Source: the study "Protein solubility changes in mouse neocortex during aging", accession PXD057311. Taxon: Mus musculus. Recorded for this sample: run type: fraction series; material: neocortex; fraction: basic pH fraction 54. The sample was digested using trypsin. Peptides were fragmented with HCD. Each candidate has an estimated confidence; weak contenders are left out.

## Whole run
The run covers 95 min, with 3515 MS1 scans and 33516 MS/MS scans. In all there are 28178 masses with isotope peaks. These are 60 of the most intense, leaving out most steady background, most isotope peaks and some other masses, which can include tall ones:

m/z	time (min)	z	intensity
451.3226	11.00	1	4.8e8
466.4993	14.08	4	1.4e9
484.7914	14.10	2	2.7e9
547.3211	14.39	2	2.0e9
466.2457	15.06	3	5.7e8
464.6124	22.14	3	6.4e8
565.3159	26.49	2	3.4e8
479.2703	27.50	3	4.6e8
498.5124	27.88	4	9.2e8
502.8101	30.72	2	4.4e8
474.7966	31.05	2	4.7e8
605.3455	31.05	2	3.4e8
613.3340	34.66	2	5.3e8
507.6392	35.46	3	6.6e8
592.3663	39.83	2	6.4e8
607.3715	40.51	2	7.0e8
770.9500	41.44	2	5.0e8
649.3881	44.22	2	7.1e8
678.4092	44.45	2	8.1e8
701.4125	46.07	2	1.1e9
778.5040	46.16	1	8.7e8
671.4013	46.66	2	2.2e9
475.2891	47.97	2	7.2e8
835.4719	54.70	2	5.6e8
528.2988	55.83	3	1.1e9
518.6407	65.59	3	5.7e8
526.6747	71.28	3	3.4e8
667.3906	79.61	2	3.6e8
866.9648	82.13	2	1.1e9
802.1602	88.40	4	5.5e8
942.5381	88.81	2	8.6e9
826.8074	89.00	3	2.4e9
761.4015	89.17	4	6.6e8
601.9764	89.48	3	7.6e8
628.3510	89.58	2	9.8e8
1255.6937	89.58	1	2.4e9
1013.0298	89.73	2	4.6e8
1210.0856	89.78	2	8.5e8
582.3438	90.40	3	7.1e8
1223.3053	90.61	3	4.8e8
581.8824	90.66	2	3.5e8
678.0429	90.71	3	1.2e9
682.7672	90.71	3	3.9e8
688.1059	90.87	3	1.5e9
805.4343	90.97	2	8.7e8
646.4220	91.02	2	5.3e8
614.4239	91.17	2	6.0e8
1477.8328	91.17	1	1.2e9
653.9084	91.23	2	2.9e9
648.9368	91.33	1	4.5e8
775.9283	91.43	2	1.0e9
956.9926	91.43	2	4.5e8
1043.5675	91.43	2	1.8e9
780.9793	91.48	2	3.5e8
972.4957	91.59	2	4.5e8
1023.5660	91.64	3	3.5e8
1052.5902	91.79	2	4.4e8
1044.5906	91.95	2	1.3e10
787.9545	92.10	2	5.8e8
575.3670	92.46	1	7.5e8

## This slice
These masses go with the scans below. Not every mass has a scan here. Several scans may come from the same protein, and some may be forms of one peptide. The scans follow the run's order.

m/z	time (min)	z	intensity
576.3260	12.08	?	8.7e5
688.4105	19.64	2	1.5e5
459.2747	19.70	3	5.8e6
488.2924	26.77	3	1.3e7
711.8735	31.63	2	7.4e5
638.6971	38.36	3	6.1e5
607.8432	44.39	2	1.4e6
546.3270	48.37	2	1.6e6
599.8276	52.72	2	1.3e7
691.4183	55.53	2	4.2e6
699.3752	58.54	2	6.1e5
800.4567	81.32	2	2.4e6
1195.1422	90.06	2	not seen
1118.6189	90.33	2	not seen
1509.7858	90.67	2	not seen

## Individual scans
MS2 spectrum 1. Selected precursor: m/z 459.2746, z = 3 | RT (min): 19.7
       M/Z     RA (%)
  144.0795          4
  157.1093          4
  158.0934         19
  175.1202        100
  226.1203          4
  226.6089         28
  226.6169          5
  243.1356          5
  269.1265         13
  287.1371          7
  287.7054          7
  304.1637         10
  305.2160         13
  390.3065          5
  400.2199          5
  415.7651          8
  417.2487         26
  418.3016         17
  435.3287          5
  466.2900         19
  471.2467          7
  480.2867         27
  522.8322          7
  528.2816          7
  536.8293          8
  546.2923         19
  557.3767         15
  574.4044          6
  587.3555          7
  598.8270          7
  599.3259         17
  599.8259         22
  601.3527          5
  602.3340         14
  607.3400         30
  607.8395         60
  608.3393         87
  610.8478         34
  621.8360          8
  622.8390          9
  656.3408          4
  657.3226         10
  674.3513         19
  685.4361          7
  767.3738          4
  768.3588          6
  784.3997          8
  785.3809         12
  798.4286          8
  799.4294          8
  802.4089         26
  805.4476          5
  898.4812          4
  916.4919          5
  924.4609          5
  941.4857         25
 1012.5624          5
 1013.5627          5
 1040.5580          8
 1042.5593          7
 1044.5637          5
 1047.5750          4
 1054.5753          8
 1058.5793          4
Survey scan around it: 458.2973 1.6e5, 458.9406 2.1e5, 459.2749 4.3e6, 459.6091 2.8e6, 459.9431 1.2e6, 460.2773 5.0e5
Peptide: (+304.21)-LRQQEIER, probability 0.99
Assignments: [(175.1202, "y1"), (304.1637, "y2"), (417.2487, "y3"), (546.2923, "y4"), (674.3513, "y5"), (802.4089, "y6"), (418.3016, "b1"), (574.4044, "b2"), (287.7054, "b2 2+"), (415.7651, "b4 2+"), (480.2867, "b5 2+"), (536.8293, "b6 2+"), (601.3527, "b7 2+"), (157.1093, "y1-H2O"), (158.0934, "y1-NH3"), (287.1371, "y2-NH3"), (400.2199, "y3-NH3"), (528.2816, "y4-H2O"), (656.3408, "y5-H2O"), (657.3226, "y5-NH3"), (784.3997, "y6-H2O"), (785.3809, "y6-NH3"), (941.4857, "y7-NH3"), (471.2467, "y7-NH3 2+"), (557.3767, "b2-NH3"), (685.4361, "b3-NH3"), (390.3065, "a1"), (243.1356, "internal EI"), (305.2160, "intact tag")]

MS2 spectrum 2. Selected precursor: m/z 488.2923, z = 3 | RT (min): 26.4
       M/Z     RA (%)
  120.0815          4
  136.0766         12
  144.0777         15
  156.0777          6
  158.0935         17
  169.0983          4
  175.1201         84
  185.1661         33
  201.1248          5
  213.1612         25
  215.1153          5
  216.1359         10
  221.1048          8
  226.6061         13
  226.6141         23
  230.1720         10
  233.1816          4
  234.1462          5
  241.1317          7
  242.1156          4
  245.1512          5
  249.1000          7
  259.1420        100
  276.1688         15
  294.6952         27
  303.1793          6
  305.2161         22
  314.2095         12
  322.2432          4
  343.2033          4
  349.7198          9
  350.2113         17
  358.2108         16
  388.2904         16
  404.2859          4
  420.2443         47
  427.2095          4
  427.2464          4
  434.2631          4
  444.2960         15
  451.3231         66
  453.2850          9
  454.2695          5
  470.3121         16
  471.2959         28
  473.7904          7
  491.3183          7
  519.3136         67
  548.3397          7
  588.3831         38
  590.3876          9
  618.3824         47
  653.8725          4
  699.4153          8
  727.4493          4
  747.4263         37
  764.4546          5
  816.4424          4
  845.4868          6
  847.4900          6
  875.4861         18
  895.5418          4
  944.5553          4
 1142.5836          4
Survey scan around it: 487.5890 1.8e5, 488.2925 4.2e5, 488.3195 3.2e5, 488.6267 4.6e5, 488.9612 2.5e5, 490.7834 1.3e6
Peptide: (+304.21)-DVVEQHK(+304.21), probability 0.99
Assignments: [(451.3231, "y1"), (588.3831, "y2"), (294.6952, "y2 2+"), (845.4868, "y4"), (944.5553, "y5"), (420.2443, "b1"), (519.3136, "b2"), (618.3824, "b3"), (747.4263, "b4"), (875.4861, "b5"), (699.4153, "y3-NH3"), (350.2113, "y3-NH3 2+"), (491.3183, "a2"), (590.3876, "a3"), (847.4900, "a5"), (305.2161, "intact tag")]

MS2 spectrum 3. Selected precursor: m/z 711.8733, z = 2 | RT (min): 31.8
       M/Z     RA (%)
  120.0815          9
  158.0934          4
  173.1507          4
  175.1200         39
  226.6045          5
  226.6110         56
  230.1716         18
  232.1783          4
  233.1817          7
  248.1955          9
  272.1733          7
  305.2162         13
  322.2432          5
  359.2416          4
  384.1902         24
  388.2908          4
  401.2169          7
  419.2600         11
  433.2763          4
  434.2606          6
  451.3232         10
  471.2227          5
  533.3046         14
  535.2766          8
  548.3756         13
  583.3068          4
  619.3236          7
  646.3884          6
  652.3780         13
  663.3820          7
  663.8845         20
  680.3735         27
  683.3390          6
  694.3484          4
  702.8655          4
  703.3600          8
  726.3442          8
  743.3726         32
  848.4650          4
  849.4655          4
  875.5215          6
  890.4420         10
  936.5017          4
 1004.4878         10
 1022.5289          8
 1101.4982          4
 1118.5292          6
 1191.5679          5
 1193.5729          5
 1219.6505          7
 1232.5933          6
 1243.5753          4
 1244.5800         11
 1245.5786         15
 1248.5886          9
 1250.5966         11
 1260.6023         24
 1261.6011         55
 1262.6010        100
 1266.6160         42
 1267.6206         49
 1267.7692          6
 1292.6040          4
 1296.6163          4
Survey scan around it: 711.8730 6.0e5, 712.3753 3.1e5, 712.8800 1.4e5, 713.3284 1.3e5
Peptide: (+304.21)-NNFPASSPER, probability 0.99
Assignments: [(175.1200, "y1"), (401.2169, "y3"), (743.3726, "y7"), (890.4420, "y8"), (1004.4878, "y9"), (419.2600, "b1"), (533.3046, "b2"), (680.3735, "b3"), (848.4650, "b5"), (1022.5289, "b7"), (158.0934, "y1-NH3"), (384.1902, "y3-NH3"), (471.2227, "y4-NH3"), (726.3442, "y7-NH3"), (652.3780, "a3"), (702.8655, "precursor-H2O 2+"), (703.3600, "precursor-NH3 2+"), (120.0815, "imm. F"), (305.2162, "intact tag")]

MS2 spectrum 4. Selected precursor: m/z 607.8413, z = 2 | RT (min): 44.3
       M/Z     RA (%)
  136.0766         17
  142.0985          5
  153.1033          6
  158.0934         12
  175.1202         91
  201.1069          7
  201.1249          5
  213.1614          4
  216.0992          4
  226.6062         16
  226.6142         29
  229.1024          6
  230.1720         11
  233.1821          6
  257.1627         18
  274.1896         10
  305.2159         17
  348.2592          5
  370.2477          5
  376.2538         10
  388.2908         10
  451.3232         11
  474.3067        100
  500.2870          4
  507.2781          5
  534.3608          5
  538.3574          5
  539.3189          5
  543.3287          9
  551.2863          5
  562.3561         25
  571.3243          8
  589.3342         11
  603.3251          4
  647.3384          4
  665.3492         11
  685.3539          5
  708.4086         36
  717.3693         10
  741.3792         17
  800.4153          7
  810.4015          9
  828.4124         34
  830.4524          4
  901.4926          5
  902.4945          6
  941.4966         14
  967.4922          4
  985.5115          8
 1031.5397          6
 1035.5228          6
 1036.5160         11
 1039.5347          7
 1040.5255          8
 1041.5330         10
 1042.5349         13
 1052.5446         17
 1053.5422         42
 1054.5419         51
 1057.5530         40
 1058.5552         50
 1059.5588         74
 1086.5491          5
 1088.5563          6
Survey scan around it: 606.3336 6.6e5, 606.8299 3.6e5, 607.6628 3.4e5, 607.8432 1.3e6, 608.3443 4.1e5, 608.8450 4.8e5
Peptide: (+304.21)-SDGTYLVR, probability 0.98
Assignments: [(175.1202, "y1"), (274.1896, "y2"), (708.4086, "y6"), (507.2781, "b2"), (665.3492, "b4"), (828.4124, "b5"), (941.4966, "b6"), (158.0934, "y1-NH3"), (257.1627, "y2-NH3"), (370.2477, "y3-NH3"), (647.3384, "b4-H2O"), (810.4015, "b5-H2O"), (800.4153, "a5"), (136.0766, "imm. Y"), (305.2159, "intact tag")]

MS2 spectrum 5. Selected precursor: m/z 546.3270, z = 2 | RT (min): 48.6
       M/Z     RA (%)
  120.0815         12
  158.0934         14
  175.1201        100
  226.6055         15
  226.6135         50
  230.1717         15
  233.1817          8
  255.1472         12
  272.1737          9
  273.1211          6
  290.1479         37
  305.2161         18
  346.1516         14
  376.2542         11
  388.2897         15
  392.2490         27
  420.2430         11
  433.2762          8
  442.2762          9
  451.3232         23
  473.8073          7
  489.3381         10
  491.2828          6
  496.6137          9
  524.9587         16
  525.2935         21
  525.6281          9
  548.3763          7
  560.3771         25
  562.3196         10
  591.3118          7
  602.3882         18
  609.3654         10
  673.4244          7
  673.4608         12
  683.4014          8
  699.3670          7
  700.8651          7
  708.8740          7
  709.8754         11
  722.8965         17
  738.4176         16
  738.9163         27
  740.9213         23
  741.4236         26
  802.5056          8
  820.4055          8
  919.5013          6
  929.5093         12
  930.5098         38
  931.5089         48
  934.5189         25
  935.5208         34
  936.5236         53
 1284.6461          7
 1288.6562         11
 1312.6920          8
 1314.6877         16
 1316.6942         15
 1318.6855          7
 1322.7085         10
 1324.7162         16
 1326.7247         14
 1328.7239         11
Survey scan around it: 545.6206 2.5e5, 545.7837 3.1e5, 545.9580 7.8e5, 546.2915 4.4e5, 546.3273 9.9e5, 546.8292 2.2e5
Peptide: (+304.21)-ALAIEDR, probability 0.99
Assignments: [(175.1201, "y1"), (290.1479, "y2"), (376.2542, "b1"), (489.3381, "b2"), (560.3771, "b3"), (673.4608, "b4"), (802.5056, "b5"), (158.0934, "y1-NH3"), (273.1211, "y2-NH3"), (699.3670, "y6-NH3"), (305.2161, "intact tag")]

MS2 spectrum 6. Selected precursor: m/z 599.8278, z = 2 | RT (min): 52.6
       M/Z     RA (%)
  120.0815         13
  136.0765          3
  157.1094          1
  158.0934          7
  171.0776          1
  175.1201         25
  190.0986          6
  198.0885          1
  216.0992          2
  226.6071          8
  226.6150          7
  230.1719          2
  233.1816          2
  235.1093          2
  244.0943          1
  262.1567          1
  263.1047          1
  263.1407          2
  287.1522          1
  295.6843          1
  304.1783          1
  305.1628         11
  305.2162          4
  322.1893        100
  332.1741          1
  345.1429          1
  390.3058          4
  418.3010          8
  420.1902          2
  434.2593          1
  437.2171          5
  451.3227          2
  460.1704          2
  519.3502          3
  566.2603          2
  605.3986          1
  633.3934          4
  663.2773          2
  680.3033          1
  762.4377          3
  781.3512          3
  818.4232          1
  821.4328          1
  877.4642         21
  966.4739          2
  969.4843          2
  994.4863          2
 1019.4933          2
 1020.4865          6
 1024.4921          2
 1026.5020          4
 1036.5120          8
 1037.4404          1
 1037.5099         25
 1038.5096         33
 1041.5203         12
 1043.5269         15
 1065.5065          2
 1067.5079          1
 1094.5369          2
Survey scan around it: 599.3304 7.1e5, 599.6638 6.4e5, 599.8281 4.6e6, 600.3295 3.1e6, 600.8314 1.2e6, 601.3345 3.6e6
Peptide: (+304.21)-LTNEDFR, probability 0.99
Assignments: [(175.1201, "y1"), (322.1893, "y2"), (437.2171, "y3"), (566.2603, "y4"), (680.3033, "y5"), (781.3512, "y6"), (418.3010, "b1"), (519.3502, "b2"), (633.3934, "b3"), (762.4377, "b4"), (877.4642, "b5"), (157.1094, "y1-H2O"), (158.0934, "y1-NH3"), (304.1783, "y2-H2O"), (305.1628, "y2-NH3"), (420.1902, "y3-NH3"), (663.2773, "y5-NH3"), (390.3058, "a1"), (605.3986, "a3"), (198.0885, "internal TN-H2O"), (216.0992, "internal TN"), (235.1093, "internal DF-CO"), (244.0943, "internal NE"), (263.1047, "internal DF"), (345.1429, "internal TNE"), (460.1704, "internal TNED"), (120.0815, "imm. F"), (305.2162, "intact tag")]

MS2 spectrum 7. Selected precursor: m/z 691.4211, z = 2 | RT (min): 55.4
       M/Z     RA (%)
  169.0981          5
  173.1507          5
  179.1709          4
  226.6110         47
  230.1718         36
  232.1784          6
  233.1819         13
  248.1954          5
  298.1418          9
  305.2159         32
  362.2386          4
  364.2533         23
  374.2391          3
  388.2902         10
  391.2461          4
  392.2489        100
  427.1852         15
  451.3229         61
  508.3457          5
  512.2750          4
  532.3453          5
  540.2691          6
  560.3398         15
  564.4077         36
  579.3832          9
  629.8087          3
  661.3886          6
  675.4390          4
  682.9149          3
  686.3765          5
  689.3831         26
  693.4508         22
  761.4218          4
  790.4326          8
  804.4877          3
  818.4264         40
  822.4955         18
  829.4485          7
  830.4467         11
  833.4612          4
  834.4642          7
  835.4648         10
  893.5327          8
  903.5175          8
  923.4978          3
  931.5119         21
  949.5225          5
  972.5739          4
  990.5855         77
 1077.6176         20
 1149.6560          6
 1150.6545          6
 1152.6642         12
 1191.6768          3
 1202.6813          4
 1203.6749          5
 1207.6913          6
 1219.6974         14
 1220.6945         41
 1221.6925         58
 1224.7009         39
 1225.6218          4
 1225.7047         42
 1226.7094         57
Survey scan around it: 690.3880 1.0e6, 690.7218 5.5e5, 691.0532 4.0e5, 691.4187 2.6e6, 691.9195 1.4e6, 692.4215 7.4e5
Peptide: (+304.21)-SPAEELK(+304.21), probability 0.99
Assignments: [(451.3229, "y1"), (564.4077, "y2"), (693.4508, "y3"), (822.4955, "y4"), (893.5327, "y5"), (990.5855, "y6"), (392.2489, "b1"), (560.3398, "b3"), (689.3831, "b4"), (818.4264, "b5"), (931.5119, "b6"), (675.4390, "y3-H2O"), (804.4877, "y4-H2O"), (972.5739, "y6-H2O"), (364.2533, "a1"), (532.3453, "a3"), (661.3886, "a4"), (790.4326, "a5"), (903.5175, "a6"), (169.0981, "internal PA"), (298.1418, "internal PAE"), (427.1852, "internal PAEE"), (540.2691, "internal PAEEL"), (305.2159, "intact tag")]

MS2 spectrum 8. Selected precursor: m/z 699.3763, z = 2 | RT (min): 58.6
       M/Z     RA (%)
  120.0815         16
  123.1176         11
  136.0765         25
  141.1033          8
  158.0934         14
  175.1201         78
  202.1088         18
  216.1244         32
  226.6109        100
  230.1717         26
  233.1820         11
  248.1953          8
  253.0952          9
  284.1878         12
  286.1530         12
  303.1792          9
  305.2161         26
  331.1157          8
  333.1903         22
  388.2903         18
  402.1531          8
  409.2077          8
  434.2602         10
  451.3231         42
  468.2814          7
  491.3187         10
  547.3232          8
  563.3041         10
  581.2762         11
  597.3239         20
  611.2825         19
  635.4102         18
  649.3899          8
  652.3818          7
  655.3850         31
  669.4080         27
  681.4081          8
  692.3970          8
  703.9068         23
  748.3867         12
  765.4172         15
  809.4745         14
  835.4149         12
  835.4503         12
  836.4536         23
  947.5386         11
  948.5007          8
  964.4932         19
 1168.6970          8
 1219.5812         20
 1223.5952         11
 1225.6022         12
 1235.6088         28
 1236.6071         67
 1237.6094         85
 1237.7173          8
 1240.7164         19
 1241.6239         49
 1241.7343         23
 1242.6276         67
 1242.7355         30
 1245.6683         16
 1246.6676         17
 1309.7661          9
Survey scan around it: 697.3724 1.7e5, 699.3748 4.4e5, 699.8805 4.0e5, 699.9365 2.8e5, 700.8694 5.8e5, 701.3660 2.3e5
Peptide: (+304.21)-EEANSLFQR, probability 0.99
Assignments: [(175.1201, "y1"), (303.1792, "y2"), (835.4503, "y7"), (964.4932, "y8"), (434.2602, "b1"), (563.3041, "b2"), (748.3867, "b4"), (835.4149, "b5"), (948.5007, "b6"), (158.0934, "y1-NH3"), (286.1530, "y2-NH3"), (120.0815, "imm. F"), (305.2161, "intact tag")]

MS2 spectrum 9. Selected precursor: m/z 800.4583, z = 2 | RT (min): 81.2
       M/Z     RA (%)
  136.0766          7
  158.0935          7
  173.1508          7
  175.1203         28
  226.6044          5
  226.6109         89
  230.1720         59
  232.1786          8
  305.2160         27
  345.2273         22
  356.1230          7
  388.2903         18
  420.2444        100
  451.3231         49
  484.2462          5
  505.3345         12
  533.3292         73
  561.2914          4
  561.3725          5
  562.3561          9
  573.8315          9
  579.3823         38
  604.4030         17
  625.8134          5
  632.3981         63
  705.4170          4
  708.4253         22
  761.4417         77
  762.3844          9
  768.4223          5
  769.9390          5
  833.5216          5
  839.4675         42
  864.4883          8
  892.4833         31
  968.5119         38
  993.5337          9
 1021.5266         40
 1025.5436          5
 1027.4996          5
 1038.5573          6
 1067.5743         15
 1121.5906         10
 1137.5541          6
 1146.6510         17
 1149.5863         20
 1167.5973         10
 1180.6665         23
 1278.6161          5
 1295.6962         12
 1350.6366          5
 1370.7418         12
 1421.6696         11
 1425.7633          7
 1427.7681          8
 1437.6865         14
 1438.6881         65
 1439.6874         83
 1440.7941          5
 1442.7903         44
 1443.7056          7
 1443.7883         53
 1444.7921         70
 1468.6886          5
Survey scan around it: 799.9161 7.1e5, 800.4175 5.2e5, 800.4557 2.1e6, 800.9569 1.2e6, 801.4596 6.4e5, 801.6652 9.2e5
Peptide: (+304.21)-DLVEMEQK(+304.21), probability 0.99
Assignments: [(451.3231, "y1"), (579.3823, "y2"), (708.4253, "y3"), (839.4675, "y4"), (968.5119, "y5"), (1067.5743, "y6"), (1180.6665, "y7"), (420.2444, "b1"), (533.3292, "b2"), (632.3981, "b3"), (761.4417, "b4"), (892.4833, "b5"), (1021.5266, "b6"), (1149.5863, "b7"), (561.3725, "y2-H2O"), (562.3561, "y2-NH3"), (505.3345, "a2"), (604.4030, "a3"), (864.4883, "a5"), (993.5337, "a6"), (1121.5906, "a7"), (305.2160, "intact tag")]

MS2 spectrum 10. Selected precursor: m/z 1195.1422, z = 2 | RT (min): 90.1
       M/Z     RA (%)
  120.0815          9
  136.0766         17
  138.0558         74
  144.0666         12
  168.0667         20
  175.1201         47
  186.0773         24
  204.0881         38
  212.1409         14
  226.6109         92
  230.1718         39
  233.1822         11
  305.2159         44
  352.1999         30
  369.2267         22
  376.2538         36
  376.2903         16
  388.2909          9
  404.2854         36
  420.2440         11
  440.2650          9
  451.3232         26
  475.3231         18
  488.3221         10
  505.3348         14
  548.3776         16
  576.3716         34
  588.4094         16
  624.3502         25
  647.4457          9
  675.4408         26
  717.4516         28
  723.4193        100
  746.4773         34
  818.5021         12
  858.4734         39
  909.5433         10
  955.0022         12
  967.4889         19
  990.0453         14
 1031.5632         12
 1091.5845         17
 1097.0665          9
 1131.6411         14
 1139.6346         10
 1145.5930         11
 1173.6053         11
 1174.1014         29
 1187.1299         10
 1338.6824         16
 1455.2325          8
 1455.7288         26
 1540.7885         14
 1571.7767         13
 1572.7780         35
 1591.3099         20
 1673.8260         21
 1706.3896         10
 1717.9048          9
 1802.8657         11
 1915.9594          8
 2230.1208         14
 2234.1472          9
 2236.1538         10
Peptide: (+304.21)-AVLETPSTQGQDGSPESLIR, probability 0.90
Assignments: [(175.1201, "y1"), (488.3221, "y4"), (858.4734, "y8"), (1571.7767, "y15"), (376.2538, "b1"), (475.3231, "b2"), (588.4094, "b3"), (717.4516, "b4"), (818.5021, "b5"), (305.2159, "intact tag")]

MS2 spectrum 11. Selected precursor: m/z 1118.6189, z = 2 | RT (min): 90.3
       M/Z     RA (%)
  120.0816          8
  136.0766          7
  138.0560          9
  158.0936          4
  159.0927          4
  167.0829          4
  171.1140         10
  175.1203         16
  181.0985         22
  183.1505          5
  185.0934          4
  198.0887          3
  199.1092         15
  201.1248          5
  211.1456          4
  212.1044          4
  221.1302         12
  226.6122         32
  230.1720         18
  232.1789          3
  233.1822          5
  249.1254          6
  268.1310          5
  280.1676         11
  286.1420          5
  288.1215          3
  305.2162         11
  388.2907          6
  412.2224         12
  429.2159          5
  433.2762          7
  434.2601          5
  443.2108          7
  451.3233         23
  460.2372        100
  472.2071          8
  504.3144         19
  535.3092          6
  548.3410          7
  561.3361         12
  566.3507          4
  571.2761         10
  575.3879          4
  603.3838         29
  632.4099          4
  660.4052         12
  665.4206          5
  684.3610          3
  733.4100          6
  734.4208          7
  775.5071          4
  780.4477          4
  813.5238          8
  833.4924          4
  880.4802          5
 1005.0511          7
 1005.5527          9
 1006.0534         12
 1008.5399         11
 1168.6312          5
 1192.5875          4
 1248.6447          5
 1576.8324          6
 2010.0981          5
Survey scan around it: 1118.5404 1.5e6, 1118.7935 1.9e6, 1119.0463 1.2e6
Peptide: (+304.21)-ANAVPPEAEMELASAK(+304.21), probability 0.60
Assignments: [(451.3233, "y1"), (1576.8324, "y12"), (561.3361, "b3"), (660.4052, "b4"), (775.5071, "y5-H2O"), (632.4099, "a4"), (305.2162, "intact tag")]

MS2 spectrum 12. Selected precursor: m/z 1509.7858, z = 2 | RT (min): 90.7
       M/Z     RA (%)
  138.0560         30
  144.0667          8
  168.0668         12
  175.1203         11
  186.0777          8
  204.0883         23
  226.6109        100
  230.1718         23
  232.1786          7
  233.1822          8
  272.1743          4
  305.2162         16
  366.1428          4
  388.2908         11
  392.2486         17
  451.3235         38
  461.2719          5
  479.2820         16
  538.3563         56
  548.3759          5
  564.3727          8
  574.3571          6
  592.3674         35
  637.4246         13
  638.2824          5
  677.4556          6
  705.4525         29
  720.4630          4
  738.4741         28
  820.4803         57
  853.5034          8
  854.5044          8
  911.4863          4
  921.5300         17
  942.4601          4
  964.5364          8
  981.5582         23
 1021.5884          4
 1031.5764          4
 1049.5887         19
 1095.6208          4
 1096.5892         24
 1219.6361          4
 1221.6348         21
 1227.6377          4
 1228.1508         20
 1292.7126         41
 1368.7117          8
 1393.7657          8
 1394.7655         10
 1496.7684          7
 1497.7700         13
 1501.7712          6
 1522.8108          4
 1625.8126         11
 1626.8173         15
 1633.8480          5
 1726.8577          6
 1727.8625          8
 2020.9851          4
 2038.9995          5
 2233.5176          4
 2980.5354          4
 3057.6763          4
Peptide: (+304.21)-SSLLDTQGDFQETPVDQDTVSK(+304.21), probability 0.99
Assignments: [(451.3235, "y1"), (538.3563, "y2"), (637.4246, "y3"), (738.4741, "y4"), (853.5034, "y5"), (981.5582, "y6"), (1096.5892, "y7"), (1292.7126, "y9"), (1393.7657, "y10"), (1522.8108, "y11"), (392.2486, "b1"), (479.2820, "b2"), (592.3674, "b3"), (705.4525, "b4"), (820.4803, "b5"), (921.5300, "b6"), (1049.5887, "b7"), (1221.6348, "b9"), (1368.7117, "b10"), (1496.7684, "b11"), (1625.8126, "b12"), (1726.8577, "b13"), (720.4630, "y4-H2O"), (964.5364, "y6-NH3"), (1633.8480, "y12-NH3"), (461.2719, "b2-H2O"), (574.3571, "b3-H2O"), (1031.5764, "b7-H2O"), (2020.9851, "b16-NH3"), (564.3727, "a3"), (677.4556, "a4"), (1021.5884, "a7"), (305.2162, "intact tag"), (854.5044, "y5 isotope"), (1394.7655, "y10 isotope"), (1497.7700, "b11 isotope"), (1626.8173, "b12 isotope"), (1727.8625, "b13 isotope")]

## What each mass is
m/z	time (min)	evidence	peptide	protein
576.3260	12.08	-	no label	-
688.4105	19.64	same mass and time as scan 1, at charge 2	(+304.21)-LRQQEIER	Ik
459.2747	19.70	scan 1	(+304.21)-LRQQEIER	Ik
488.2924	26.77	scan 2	(+304.21)-DVVEQHK(+304.21)	Trim2 (or a close relative)
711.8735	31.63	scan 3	(+304.21)-NNFPASSPER	Unc13a
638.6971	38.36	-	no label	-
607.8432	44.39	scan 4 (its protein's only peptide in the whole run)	(+304.21)-SDGTYLVR	Vav1 (rests on one peptide)
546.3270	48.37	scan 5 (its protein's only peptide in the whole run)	(+304.21)-ALAIEDR	Klhl11 (rests on one peptide)
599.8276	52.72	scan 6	(+304.21)-LTNEDFR	Ik
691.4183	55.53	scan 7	(+304.21)-SPAEELK(+304.21)	Rps6kc1
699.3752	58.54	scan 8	(+304.21)-EEANSLFQR	Rps6kc1
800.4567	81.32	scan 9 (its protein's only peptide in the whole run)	(+304.21)-DLVEMEQK(+304.21)	Golgb1 (rests on one peptide)
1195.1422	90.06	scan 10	(+304.21)-AVLETPSTQGQDGSPESLIR	Cul9
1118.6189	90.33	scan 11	(+304.21)-ANAVPPEAEMELASAK(+304.21) (uncertain)	Cul9, if the peptide is right
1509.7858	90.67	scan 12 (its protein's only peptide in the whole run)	(+304.21)-SSLLDTQGDFQETPVDQDTVSK(+304.21)	Sanbr (rests on one peptide)

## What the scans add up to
- Scans 1 and 6: 2 peptides of Protein Red (Ik, Q9Z1M8). These scans cover residues 31-37 and 84-91 of its 557 residues.
- Scans 7 and 8: 2 peptides of Ribosomal protein S6 kinase delta-1 (Rps6kc1, Q8BLK9). These scans cover residues 331-337 and 846-854 of its 1056 residues.